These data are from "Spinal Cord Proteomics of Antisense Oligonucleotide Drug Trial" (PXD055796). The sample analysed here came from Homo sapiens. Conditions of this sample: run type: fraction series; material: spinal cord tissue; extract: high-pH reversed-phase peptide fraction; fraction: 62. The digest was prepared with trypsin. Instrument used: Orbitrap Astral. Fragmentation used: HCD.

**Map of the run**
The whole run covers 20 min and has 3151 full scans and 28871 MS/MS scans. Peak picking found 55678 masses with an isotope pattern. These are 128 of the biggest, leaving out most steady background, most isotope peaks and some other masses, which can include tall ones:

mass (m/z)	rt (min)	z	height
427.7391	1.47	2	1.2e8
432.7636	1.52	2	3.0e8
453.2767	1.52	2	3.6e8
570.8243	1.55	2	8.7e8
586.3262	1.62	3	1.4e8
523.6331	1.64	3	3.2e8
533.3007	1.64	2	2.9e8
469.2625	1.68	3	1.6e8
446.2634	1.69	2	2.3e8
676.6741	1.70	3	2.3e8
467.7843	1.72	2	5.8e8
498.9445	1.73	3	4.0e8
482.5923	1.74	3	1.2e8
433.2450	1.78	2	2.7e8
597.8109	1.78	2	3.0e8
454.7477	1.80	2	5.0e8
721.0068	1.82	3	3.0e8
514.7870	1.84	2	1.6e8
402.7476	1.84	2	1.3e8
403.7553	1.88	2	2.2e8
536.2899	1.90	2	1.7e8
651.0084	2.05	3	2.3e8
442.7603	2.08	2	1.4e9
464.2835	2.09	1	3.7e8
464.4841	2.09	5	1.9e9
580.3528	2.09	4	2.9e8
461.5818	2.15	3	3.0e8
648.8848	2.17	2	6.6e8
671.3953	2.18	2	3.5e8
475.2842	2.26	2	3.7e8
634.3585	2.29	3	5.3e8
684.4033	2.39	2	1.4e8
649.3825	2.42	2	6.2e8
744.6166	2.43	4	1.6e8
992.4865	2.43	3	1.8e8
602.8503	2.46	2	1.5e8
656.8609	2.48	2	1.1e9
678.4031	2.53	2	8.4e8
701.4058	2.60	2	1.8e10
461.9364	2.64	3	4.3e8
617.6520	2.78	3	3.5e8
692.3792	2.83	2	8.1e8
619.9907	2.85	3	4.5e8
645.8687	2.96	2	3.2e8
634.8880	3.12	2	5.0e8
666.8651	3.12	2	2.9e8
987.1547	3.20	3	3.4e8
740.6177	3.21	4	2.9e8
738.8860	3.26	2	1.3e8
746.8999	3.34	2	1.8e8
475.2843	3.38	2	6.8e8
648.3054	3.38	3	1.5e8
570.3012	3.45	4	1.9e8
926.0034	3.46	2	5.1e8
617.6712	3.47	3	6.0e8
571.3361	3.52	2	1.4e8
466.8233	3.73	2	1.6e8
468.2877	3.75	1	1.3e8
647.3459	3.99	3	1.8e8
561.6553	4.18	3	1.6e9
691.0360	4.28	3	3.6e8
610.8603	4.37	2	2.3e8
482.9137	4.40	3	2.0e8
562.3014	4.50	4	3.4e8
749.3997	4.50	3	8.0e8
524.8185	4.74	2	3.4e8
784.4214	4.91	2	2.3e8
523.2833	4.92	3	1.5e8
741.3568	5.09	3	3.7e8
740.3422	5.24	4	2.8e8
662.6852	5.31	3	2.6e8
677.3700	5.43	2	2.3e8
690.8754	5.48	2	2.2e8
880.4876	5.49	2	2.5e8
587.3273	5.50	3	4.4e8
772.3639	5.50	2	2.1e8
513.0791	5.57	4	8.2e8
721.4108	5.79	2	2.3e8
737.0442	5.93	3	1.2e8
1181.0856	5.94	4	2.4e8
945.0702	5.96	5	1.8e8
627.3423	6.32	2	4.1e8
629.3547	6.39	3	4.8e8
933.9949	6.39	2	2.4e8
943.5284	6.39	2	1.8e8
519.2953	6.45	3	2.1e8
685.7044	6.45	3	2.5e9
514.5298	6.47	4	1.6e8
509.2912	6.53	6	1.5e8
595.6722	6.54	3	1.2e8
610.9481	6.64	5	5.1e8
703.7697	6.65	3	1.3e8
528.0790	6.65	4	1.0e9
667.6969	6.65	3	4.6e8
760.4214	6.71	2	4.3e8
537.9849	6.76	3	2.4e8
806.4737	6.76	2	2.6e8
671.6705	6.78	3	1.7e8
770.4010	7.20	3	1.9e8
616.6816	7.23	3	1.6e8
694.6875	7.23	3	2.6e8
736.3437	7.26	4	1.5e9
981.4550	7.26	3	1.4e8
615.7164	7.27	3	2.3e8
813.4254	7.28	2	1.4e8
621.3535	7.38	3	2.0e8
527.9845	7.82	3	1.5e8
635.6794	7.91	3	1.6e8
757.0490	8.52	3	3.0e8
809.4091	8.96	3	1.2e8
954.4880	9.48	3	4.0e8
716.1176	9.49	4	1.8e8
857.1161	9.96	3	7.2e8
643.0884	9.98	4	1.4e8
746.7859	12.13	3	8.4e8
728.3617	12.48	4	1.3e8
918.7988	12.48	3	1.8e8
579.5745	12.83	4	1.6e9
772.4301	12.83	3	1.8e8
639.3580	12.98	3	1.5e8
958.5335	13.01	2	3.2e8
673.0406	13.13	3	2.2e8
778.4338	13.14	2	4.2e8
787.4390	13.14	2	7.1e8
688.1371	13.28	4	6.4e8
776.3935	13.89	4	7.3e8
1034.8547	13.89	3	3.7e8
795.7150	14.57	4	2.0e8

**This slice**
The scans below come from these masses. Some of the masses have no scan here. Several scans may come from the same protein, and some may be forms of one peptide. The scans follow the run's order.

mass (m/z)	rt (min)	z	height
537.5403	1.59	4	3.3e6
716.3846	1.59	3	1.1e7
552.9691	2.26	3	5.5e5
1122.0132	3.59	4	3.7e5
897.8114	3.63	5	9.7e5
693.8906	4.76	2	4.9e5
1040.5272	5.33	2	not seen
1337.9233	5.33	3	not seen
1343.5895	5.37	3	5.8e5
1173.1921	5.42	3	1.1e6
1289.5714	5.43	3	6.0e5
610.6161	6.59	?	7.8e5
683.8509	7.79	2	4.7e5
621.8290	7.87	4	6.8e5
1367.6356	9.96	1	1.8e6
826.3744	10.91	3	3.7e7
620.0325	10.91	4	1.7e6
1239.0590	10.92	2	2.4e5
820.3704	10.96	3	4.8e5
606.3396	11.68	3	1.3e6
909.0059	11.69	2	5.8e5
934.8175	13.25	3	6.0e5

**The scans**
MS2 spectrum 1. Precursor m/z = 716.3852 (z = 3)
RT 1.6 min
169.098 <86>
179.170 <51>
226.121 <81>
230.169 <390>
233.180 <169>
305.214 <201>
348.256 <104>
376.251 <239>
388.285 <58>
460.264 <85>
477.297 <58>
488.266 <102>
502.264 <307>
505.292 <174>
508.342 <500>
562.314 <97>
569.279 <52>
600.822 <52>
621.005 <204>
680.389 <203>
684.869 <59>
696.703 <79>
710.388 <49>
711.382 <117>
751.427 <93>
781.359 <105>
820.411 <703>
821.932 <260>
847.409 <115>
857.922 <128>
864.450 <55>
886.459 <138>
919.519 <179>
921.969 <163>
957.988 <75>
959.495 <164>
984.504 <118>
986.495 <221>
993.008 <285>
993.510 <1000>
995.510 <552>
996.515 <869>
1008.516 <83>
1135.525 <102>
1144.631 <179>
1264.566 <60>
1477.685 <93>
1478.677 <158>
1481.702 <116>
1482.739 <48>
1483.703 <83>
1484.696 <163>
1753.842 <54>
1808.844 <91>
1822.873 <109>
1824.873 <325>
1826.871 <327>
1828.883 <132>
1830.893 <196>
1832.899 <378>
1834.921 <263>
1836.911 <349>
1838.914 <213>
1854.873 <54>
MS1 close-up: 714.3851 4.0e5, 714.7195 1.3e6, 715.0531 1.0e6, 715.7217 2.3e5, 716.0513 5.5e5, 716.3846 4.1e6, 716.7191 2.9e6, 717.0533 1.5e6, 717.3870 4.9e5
Peptide matches: {"[TMTpro]-AEGGGGGGRPGAPAAGDGK[TMTpro]": "confident"}
Source protein: Heterogeneous nuclear ribonucleoprotein U (HNRNPU, Q00839)
Fragment ions: b17++ (820.411), y2+ (508.342), b9++ (502.264), y17++ (821.932), b1+ (376.251), b9-NH3+ (986.495), y4+ (680.389), intact tag (305.214), y7+ (919.519), y10+ (1144.631), b2+ (505.292), y18++ (886.459), b8+ (847.409), a1+ (348.256), b3+ (562.314), y5+ (751.427), y7++ (460.264), int PGA (226.121), a2+ (477.297), precursor-H2O+++ (710.388)

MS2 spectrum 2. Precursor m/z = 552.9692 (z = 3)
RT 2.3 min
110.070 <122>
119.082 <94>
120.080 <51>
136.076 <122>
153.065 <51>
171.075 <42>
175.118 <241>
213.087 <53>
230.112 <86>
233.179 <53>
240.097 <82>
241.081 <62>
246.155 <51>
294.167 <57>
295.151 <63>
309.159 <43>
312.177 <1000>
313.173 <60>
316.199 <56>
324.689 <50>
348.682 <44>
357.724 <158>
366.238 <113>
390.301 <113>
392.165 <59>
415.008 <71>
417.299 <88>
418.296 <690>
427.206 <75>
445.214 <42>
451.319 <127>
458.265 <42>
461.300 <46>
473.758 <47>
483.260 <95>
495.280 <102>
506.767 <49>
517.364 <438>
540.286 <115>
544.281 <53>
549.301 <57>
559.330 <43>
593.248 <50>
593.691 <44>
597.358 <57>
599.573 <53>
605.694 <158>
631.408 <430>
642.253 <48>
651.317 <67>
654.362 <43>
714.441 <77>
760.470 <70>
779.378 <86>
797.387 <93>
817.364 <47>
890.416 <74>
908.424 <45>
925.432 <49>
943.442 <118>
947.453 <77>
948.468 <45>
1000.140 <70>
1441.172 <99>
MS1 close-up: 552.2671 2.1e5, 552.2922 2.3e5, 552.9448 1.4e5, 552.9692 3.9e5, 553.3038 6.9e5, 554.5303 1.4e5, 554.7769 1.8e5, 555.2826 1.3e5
Peptide matches: {"[TMTpro]-IVNTQEQLN[Deamidated]HR": "confident"}
Source protein: Spectrin beta chain, non-erythrocytic 2 (SPTBN2, O15020)
Fragment ions: y2+ (312.177), b1+ (418.296), b2+ (517.364), b3+ (631.408), y1+ (175.118), imm. H (110.070), y4+ (540.286), a1+ (390.301), y6+ (797.387), int TQ (230.112), y6-H2O+ (779.378), b4-H2O+ (714.441), y3+ (427.206), y5-NH3+ (651.317), y2-NH3+ (295.151), y2-H2O+ (294.167), y7-NH3+ (908.424)

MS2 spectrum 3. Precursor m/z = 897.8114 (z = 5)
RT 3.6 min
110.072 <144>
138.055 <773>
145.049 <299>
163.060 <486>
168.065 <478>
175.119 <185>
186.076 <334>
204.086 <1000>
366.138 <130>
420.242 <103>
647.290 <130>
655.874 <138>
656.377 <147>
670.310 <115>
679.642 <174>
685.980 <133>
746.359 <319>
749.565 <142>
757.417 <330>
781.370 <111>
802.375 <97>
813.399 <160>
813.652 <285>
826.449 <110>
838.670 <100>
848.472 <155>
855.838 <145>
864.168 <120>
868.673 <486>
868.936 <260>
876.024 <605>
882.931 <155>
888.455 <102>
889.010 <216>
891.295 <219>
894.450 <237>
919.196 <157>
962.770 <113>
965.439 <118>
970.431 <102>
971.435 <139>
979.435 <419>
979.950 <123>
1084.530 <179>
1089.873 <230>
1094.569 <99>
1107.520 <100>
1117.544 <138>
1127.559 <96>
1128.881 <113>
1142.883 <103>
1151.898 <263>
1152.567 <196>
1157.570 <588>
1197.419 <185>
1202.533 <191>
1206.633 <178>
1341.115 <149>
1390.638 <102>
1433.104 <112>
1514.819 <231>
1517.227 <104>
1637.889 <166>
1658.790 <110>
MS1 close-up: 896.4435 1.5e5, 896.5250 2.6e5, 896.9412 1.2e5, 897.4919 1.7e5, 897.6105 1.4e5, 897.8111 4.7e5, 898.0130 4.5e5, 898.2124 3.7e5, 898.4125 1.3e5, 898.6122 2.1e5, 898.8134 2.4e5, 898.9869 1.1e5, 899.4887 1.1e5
Peptide matches: {"[TMTpro]-DEGTYTC[Carbamidomethyl]ALHHSGHSPPISSQN[Glycan:HexNAc2Hex5]VTVLR at M+1": "probable"}
Source protein: Thy-1 membrane glycoprotein (THY1, P04216)
Fragment ions: ox HexNAc (204.086), ox HexNAc fragment (138.055), Y1+++ (1157.570), ox HexNAc-2H2O (168.065), b15++ (979.435), ox HexNAc-H2O (186.076), Y0+++ (1089.873), b8+ (1202.533), y1+ (175.119), Y2++++ (919.196), b22++ (1341.115), y12++ isotope (656.377), imm. H (110.072), y12++ (655.874), ox HexHexNAc (366.138), b1+ (420.242), b23++ (1390.638), b15-H2O++ (970.431)

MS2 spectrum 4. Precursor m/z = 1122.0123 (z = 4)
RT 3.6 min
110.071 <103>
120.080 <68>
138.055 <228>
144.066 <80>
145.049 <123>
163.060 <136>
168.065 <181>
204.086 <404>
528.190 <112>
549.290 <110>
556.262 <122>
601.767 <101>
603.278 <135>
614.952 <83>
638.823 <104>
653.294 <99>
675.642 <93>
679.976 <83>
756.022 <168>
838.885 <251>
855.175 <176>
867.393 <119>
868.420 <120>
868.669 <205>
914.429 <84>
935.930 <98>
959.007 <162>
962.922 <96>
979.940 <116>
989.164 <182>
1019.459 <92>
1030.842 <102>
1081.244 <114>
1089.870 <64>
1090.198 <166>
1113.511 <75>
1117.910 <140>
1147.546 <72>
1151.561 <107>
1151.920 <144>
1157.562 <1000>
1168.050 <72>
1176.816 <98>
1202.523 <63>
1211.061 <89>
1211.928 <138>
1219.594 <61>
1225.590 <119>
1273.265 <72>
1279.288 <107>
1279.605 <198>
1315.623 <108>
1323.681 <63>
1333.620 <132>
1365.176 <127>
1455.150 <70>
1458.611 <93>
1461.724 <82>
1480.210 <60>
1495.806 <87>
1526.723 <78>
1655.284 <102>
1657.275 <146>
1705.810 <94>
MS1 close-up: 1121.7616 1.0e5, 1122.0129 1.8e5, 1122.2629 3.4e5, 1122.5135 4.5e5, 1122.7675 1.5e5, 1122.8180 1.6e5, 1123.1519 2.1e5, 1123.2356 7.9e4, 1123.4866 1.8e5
Peptide matches: {"[TMTpro]-DEGTYTC[Carbamidomethyl]ALHHSGHSPPISSQN[Glycan:HexNAc2Hex5]VTVLR at M+1": "probable"}
Source protein: Thy-1 membrane glycoprotein (THY1, P04216)
Fragment ions: Y1+++ (1157.562), ox HexNAc (204.086), b12++ (838.885), ox HexNAc fragment (138.055), Y1++++ isotope (868.669), ox HexNAc-2H2O (168.065), Y0+++ isotope (1090.198), Y1++++ (868.420), b13++ (867.393), ox Hex2HexNAc (528.190), b2+ (549.290), b9+ (1315.623), Y3+++ (1279.288), imm. H (110.071), b15+++ (653.294), b14++ (935.930), b20-H2O++ (1211.061), ox HexNAc fragment (144.066), Y0+++ (1089.870), b8+ (1202.523)

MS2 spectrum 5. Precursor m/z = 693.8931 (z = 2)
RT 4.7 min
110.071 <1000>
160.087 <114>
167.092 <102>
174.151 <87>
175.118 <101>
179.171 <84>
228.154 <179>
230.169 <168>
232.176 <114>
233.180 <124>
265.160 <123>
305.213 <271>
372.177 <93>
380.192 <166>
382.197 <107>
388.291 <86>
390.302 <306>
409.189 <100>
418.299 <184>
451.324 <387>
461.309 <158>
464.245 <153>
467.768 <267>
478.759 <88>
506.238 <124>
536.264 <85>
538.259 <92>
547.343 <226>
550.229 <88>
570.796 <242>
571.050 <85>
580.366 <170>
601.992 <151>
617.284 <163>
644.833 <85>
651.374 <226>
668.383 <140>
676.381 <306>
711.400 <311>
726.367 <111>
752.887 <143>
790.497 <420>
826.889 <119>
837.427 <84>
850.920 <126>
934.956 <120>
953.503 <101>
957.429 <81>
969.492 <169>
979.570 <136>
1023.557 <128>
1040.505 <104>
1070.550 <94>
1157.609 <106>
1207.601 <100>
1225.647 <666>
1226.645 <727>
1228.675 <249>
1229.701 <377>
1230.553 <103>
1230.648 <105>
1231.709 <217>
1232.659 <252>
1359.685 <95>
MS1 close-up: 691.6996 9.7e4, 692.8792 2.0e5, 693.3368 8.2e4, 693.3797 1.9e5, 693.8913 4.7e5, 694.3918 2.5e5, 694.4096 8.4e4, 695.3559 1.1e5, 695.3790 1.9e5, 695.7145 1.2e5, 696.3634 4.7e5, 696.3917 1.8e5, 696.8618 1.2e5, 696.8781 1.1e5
Peptide matches: not identified

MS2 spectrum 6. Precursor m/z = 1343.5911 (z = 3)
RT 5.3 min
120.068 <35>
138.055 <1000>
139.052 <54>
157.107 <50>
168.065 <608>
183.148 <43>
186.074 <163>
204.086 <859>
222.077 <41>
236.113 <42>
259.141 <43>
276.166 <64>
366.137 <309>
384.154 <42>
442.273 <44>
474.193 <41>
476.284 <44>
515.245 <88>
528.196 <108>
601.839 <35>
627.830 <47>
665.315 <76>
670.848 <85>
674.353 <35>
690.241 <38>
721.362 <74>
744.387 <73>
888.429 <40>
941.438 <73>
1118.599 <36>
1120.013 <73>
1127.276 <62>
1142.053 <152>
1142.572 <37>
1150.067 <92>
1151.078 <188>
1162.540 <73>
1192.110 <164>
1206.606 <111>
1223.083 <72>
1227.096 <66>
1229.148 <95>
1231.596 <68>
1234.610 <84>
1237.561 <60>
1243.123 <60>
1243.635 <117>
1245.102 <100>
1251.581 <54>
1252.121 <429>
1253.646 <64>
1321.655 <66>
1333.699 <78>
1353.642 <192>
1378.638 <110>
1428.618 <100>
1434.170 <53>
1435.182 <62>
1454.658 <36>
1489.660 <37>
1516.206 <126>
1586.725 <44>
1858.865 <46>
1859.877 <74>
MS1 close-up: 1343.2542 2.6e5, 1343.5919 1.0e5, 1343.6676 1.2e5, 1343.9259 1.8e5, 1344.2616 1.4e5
Peptide matches: {"[TMTpro]-HENTSSSPIQYEFSLTR with an N-glycan of about 1728 Da, composition not settled, taking the precursor as the M+1 isotope peak": "probable"}
Source protein: Thy-1 membrane glycoprotein (THY1, P04216)
Fragment ions: ox HexNAc fragment (138.055), ox HexNAc (204.086), ox HexNAc-2H2O (168.065), Y1++ (1252.121), ox HexHexNAc (366.137), Y2++ (1353.642), ox HexNAc-H2O (186.074), ox Hex2HexNAc (528.196), b7-H2O++ (515.245), y11++ (670.848), y16+ isotope (1859.877), y2+ (276.166), y10+ (1253.646), y1-H2O+ (157.107), y16+ (1858.865), b1+ (442.273), y4+ (476.284), y2-NH3+ (259.141)

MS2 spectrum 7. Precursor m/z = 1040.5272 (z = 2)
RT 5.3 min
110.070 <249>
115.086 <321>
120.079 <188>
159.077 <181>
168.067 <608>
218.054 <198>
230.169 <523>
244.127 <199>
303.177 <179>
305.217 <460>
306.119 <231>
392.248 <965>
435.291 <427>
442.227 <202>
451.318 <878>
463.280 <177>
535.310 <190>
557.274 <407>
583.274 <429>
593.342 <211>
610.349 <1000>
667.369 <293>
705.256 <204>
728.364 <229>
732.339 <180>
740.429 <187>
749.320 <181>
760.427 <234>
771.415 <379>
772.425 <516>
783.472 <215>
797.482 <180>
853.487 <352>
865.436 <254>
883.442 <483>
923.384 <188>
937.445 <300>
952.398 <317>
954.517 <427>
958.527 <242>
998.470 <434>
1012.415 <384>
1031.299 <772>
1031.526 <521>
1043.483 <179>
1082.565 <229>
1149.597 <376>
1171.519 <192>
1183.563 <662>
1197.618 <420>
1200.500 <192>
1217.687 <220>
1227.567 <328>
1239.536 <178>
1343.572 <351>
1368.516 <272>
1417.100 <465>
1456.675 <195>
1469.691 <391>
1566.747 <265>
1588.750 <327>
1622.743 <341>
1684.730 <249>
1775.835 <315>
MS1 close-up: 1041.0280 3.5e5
Peptide matches: {"[TMTpro]-SAFGTDDQTEIC[Carbamidomethyl]K[TMTpro]": "confident"}
Source protein: Ribosome maturation protein SBDS (SBDS, Q9Y3A5)
Fragment ions: b3+ (610.349), b1+ (392.248), y1+ (451.318), precursor-H2O++ (1031.526), b6+ (883.442), b7+ (998.470), a2+ (435.291), y5+ (954.517), y7+ (1197.618), b11+ (1469.691), b9+ (1227.567), b4+ (667.369), b6-H2O+ (865.436), y6+ (1082.565), imm. F (120.079), b2+ (463.280)

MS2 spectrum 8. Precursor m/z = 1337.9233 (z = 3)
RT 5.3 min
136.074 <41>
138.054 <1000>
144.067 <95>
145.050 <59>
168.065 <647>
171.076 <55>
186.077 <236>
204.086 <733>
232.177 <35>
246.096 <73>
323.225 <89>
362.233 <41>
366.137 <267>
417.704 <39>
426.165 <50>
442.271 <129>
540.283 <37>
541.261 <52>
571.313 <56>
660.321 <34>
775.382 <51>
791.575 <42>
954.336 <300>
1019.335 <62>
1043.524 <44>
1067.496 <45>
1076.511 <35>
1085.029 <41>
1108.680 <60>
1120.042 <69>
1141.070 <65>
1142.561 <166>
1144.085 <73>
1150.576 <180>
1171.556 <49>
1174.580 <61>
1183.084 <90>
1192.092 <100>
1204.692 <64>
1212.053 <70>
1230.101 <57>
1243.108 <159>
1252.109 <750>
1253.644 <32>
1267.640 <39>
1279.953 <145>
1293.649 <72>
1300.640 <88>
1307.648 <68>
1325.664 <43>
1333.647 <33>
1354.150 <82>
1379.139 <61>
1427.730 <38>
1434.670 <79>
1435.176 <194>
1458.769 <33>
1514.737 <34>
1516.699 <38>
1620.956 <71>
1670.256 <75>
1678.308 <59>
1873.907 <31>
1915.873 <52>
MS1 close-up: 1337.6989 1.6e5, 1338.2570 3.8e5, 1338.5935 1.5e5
Peptide matches: {"[TMTpro]-HENTSSSPIQYEFSLTR plus an N-glycan near 1712 Da; its composition is open": "probable"}
Source protein: Thy-1 membrane glycoprotein (THY1, P04216)
Fragment ions: ox HexNAc fragment (138.054), Y1++ (1252.109), ox HexNAc (204.086), ox HexNAc-2H2O (168.065), ox HexHexNAc (366.137), ox HexNAc-H2O (186.077), Y3++ isotope (1435.176), Y0++ (1150.576), b1+ (442.271), ox HexNAc fragment (144.067), Y3++ (1434.670), b2+ (571.313), imm. Y (136.074), y13+ (1514.737), y10+ (1253.644)

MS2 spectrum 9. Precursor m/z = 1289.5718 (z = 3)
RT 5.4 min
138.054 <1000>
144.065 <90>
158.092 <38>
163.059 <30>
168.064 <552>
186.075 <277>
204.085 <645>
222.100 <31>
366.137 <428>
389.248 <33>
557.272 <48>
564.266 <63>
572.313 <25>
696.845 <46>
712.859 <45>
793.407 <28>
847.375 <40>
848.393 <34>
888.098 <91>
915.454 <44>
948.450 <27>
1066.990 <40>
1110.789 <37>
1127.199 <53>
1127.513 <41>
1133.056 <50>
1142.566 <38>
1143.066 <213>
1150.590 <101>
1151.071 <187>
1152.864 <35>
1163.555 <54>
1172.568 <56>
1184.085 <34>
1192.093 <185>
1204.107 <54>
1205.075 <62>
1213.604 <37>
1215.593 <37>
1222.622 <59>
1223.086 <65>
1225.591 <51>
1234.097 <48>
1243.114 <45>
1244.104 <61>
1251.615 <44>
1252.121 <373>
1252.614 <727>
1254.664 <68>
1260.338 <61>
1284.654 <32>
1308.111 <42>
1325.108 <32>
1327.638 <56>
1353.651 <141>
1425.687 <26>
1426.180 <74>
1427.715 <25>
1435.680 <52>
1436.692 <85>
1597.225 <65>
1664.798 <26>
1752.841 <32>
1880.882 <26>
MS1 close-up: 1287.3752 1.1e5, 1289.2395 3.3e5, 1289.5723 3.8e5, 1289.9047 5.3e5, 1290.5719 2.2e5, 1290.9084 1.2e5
Peptide matches: no peptide assigned

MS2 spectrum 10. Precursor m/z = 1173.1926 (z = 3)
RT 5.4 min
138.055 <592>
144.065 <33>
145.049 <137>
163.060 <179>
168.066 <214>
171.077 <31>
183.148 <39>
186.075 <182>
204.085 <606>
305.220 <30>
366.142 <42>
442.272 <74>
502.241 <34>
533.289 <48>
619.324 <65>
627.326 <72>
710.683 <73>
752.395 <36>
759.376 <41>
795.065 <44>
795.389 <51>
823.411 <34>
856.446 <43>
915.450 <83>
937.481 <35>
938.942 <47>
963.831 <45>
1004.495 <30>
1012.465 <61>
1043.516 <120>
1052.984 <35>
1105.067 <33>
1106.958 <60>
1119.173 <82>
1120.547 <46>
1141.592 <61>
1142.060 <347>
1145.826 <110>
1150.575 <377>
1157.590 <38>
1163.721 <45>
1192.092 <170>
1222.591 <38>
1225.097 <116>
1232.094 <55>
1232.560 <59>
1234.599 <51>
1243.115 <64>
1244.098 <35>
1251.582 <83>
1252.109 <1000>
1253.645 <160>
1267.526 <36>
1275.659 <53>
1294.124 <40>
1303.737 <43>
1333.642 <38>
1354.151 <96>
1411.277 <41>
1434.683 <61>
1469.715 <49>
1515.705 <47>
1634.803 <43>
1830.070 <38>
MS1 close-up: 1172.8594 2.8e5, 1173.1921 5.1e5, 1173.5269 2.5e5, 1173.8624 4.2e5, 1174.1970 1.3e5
Peptide matches: {"[TMTpro]-HEN[Glycan:HexNAc2Hex5]TSSSPIQYEFSLTR at M+1": "probable"}
Source protein: Thy-1 membrane glycoprotein (THY1, P04216)
Fragment ions: Y1++ (1252.109), ox HexNAc (204.085), ox HexNAc fragment (138.055), Y0++ (1150.575), ox HexNAc-2H2O (168.066), ox HexNAc-H2O (186.075), y10+ (1253.645), y8+ (1043.516), y7+ (915.450), b1+ (442.272), y10++ (627.326), Y3++ (1434.683), Y4++ (1515.705), ox HexHexNAc (366.142), y6+ (752.395), ox HexNAc fragment (144.065), b15-NH3++ (1004.495)

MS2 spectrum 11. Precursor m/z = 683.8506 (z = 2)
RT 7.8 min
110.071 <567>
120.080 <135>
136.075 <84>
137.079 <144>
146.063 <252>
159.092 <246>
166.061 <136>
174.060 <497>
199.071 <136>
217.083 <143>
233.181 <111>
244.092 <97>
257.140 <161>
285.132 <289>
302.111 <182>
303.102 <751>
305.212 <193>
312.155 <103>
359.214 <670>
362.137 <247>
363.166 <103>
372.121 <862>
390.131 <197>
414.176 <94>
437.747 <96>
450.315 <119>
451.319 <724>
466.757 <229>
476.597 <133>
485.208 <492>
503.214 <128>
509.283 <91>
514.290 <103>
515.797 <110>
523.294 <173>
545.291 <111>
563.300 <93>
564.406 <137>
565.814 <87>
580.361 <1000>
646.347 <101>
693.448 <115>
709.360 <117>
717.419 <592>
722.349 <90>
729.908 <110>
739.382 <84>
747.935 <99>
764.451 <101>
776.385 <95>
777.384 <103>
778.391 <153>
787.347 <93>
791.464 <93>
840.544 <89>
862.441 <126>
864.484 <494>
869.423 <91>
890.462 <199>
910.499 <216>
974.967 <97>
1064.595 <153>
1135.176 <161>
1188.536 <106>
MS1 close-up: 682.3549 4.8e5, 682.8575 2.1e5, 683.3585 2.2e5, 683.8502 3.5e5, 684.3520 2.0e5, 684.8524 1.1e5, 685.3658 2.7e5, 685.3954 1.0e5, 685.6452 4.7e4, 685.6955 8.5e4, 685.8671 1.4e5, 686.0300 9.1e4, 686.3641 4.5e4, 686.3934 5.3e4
Peptide matches: {"[Acetyl]-MESIFHEK[TMTpro]": "confident"}
Source protein: Ataxin-3 (ATXN3, P54252)
Fragment ions: y2+ (580.361), b3-H2O+ (372.121), b2+ (303.102), y1+ (451.319), y3+ (717.419), imm. H (110.071), b1+ (174.060), y4+ (864.484), b4-H2O+ (485.208), int FH (285.132), a1+ (146.063), a3+ (362.137), b3+ (390.131), intact tag (305.212), int FH-CO (257.140), y6+ (1064.595), int ES (217.083), int ES-H2O (199.071), imm. F (120.080), b4+ (503.214), int FHE (414.176), b6+ (787.347)

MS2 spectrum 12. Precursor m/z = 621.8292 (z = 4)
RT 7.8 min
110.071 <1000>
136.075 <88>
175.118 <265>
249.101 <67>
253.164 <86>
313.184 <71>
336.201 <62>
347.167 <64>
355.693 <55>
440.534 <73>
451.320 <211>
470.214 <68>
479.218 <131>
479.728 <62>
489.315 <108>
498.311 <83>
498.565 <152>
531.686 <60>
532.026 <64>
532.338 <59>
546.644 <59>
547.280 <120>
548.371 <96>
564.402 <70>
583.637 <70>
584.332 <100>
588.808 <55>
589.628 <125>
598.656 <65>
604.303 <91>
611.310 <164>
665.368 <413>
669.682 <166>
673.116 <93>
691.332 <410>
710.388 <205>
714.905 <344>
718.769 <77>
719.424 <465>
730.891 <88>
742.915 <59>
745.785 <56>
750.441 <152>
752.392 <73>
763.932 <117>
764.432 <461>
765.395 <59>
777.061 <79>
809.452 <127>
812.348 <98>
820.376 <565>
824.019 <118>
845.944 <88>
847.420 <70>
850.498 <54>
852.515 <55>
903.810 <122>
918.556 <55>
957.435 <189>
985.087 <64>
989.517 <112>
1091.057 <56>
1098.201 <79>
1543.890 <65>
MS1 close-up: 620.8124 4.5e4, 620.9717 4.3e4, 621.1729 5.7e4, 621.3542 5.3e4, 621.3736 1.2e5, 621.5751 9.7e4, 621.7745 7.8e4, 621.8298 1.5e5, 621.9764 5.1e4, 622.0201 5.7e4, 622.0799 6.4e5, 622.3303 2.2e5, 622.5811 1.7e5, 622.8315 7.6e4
Peptide matches: {"[TMTpro]-SVIDLRPEDVVHESGSLGDR": "confident"}
Source protein: Synaptotagmin-like protein 4 (SYTL4, Q96C24)
Fragment ions: imm. H (110.071), y8+ (820.376), b4+ (719.424), b11++ (764.432), b9++ (665.368), y7+ (691.332), b10++ (714.905), y1+ (175.118), y9+ (957.435), y9++ (479.218), y5+ (547.280), y6+ (604.303), y9-H2O++ (470.214), b13+++ (598.656), y3+ (347.167), int VVH (336.201)

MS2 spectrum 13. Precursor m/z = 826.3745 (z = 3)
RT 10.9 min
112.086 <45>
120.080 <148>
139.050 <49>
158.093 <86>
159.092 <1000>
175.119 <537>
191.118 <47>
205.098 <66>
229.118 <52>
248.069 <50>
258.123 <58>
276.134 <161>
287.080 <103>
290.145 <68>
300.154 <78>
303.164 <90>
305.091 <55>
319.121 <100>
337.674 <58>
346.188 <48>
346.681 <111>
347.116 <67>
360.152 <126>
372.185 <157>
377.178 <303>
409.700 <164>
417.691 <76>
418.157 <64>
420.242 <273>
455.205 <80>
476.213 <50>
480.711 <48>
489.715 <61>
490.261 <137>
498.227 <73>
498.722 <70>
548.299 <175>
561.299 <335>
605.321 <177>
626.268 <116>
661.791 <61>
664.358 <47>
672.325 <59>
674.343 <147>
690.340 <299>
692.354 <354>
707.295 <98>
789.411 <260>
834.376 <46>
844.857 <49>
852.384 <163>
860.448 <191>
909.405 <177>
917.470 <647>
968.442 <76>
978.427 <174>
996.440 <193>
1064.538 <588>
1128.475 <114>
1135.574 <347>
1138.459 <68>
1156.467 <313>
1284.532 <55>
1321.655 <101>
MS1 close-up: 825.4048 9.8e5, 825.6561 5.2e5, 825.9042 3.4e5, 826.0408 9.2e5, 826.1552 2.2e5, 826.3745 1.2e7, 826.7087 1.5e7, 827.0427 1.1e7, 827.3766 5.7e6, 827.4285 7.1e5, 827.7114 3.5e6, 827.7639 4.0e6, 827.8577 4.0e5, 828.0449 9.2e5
Peptide matches: {"[TMTpro]-DQGSC[Carbamidomethyl]GSC[Carbamidomethyl]WAFGAVEAISDR": "confident"}
Source protein: Cathepsin B (CTSB, P07858)
Fragment ions: imm. W (159.092), y9+ (917.470), y10+ (1064.538), y1+ (175.119), b4+ (692.354), y11+ (1135.574), y5+ (561.299), b8+ (1156.467), y3+ (377.178), y6+ (690.340), b1+ (420.242), y7+ (789.411), b7+ (996.440), y8+ (860.448), b3+ (605.321), b6+ (909.405), b2+ (548.299), b7-H2O+ (978.427), b5+ (852.384), int AFG (276.134), imm. F (120.080), b4-H2O+ (674.343), y4+ (490.261), y3-NH3+ (360.152), a8+ (1128.475), int GSC[Carbamidomethyl]-H2O (287.080), y12+ (1321.655), int C[Carbamidomethyl]W-CO (319.121), y1-NH3+ (158.093), int AVE (300.154), a7+ (968.442), b8-H2O+ (1138.459), y2+ (290.145), int C[Carbamidomethyl]W (347.116), int FG (205.098), int C[Carbamidomethyl]WA (418.157), y6-H2O+ (672.325), int WA (258.123), int GSC[Carbamidomethyl] (305.091), int VE (229.118), int SC[Carbamidomethyl] (248.069), a4+ (664.358), b5-H2O+ (834.376), imm. R-NH3 (112.086)

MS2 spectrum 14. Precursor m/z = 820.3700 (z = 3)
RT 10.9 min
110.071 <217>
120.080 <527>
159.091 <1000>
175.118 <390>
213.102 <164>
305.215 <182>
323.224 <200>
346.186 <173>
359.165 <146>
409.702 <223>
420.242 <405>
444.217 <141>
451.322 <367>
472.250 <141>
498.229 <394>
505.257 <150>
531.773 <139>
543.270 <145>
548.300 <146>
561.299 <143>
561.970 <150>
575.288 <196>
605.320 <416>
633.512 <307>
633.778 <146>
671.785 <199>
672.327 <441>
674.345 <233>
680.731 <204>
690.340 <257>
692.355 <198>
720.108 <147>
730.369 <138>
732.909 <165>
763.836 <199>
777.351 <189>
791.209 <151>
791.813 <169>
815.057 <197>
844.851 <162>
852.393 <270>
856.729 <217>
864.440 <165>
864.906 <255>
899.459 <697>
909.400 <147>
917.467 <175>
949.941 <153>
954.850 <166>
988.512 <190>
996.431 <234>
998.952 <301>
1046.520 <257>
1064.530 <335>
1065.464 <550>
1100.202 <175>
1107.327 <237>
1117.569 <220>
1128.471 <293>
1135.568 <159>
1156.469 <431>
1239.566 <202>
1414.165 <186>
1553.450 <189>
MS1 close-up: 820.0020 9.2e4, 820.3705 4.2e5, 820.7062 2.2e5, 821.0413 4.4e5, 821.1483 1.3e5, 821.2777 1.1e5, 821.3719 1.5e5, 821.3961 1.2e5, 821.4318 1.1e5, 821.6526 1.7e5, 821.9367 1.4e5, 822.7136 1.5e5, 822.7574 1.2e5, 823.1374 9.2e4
Peptide matches: unidentified

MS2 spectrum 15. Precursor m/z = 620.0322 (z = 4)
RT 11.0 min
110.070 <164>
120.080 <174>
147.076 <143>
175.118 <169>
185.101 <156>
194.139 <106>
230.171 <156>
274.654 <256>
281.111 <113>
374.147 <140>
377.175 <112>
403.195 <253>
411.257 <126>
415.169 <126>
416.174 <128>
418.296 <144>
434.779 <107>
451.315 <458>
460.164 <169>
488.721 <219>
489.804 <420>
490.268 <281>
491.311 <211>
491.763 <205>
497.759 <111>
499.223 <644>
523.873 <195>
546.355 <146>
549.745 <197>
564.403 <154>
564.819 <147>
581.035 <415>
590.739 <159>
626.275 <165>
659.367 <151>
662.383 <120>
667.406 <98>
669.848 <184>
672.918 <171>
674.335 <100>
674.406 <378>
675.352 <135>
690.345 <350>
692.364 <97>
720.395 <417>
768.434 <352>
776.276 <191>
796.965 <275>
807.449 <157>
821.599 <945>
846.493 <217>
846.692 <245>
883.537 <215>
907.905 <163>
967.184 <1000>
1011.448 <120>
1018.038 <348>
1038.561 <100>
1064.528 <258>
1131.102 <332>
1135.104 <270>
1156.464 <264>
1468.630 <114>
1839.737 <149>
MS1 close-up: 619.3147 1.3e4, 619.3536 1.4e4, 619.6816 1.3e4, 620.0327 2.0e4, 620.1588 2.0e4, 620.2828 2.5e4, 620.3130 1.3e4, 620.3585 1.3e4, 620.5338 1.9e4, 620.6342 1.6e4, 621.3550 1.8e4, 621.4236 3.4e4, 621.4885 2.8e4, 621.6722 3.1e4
The same neutral mass as scan 13, at another charge and at about the same time. Recurring here: that scan's b4+, b8+, y1+, y3+, y4+, y6+ and y10+.
Peptide matches: {"[TMTpro]-DQGSC[Carbamidomethyl]GSC[Carbamidomethyl]WAFGAVEAISDR": "probable"}
Source protein: Cathepsin B (CTSB, P07858)
Fragment ions: y6+ (690.345), y4+ (490.268), b8+ (1156.464), y10+ (1064.528), imm. F (120.080), y1+ (175.118), y3+ (377.175), b4-H2O+ (674.335), b4+ (692.364)

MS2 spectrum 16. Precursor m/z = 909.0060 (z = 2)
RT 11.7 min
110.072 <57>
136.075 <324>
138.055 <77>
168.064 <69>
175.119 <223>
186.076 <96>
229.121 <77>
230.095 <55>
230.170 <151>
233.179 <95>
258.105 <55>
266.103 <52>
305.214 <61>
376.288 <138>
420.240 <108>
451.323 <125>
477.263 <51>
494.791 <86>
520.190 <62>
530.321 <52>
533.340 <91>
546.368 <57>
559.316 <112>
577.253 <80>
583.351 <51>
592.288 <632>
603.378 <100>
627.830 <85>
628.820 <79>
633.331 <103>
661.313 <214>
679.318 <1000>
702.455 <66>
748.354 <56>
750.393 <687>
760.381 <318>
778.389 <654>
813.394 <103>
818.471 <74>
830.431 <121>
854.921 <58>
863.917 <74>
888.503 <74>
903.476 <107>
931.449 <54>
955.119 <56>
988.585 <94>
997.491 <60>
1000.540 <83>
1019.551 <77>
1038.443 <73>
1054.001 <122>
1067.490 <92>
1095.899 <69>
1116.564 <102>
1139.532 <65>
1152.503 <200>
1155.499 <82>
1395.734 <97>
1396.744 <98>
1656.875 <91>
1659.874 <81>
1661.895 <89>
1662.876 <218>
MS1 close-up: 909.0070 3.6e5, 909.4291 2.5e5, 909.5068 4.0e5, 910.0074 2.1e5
Peptide matches: {"[TMTpro]-VQAVDAVAAELAAER": "probable"}
Source protein: Spectrin beta chain, non-erythrocytic 2 (SPTBN2, O15020)
Fragment ions: y1+ (175.119), a1+ (376.288), y8+ (830.431), y5+ (559.316), y8-NH3+ (813.394), b3+ (603.378), y14-H2O+ isotope (1396.744), y14-H2O+ (1395.734), y10+ (1000.540), b6+ (888.503), b4+ (702.455), intact tag (305.214)

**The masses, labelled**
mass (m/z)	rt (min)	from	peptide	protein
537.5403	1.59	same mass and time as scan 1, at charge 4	[TMTpro]-AEGGGGGGRPGAPAAGDGK[TMTpro]	HNRNPU
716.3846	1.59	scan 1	[TMTpro]-AEGGGGGGRPGAPAAGDGK[TMTpro]	HNRNPU
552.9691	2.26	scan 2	[TMTpro]-IVNTQEQLN[Deamidated]HR	SPTBN2
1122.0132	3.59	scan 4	[TMTpro]-DEGTYTC[Carbamidomethyl]ALHHSGHSPPISSQN[Glycan:HexNAc2Hex5]VTVLR at M+1	THY1
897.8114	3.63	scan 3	[TMTpro]-DEGTYTC[Carbamidomethyl]ALHHSGHSPPISSQN[Glycan:HexNAc2Hex5]VTVLR at M+1	THY1
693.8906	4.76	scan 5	not assigned	-
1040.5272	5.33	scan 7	[TMTpro]-SAFGTDDQTEIC[Carbamidomethyl]K[TMTpro]	SBDS
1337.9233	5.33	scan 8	[TMTpro]-HENTSSSPIQYEFSLTR with an N-glycan of about 1712 Da, composition not settled	THY1
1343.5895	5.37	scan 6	[TMTpro]-HENTSSSPIQYEFSLTR, glycosylated (about 1728 Da of glycan, composition uncertain), taking the precursor as the M+1 isotope peak	THY1
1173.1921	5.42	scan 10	[TMTpro]-HEN[Glycan:HexNAc2Hex5]TSSSPIQYEFSLTR at M+1	THY1
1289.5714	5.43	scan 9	not assigned	-
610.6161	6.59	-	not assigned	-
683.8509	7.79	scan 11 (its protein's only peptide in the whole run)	[Acetyl]-MESIFHEK[TMTpro]	ATXN3 (rests on one peptide)
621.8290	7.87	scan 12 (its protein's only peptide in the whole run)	[TMTpro]-SVIDLRPEDVVHESGSLGDR	SYTL4 (rests on one peptide)
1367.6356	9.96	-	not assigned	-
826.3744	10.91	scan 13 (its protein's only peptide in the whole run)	[TMTpro]-DQGSC[Carbamidomethyl]GSC[Carbamidomethyl]WAFGAVEAISDR	CTSB (rests on one peptide)
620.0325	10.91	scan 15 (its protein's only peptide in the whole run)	[TMTpro]-DQGSC[Carbamidomethyl]GSC[Carbamidomethyl]WAFGAVEAISDR	CTSB (rests on one peptide)
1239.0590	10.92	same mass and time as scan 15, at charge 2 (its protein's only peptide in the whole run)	[TMTpro]-DQGSC[Carbamidomethyl]GSC[Carbamidomethyl]WAFGAVEAISDR	CTSB (rests on one peptide)
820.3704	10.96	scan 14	not assigned	-
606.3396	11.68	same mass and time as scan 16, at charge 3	[TMTpro]-VQAVDAVAAELAAER	SPTBN2
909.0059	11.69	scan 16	[TMTpro]-VQAVDAVAAELAAER	SPTBN2
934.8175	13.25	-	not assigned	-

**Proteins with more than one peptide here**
- Scans 2 and 16: 2 peptides of Spectrin beta chain, non-erythrocytic 2 (SPTBN2, O15020). These scans cover residues 481-495 and 929-939 of its 2390 residues.
- Scans 3, 4, 6, 8 and 10: 2 peptides of Thy-1 membrane glycoprotein (THY1, P04216). These scans cover residues 40-56 and 98-124 of its 161 residues.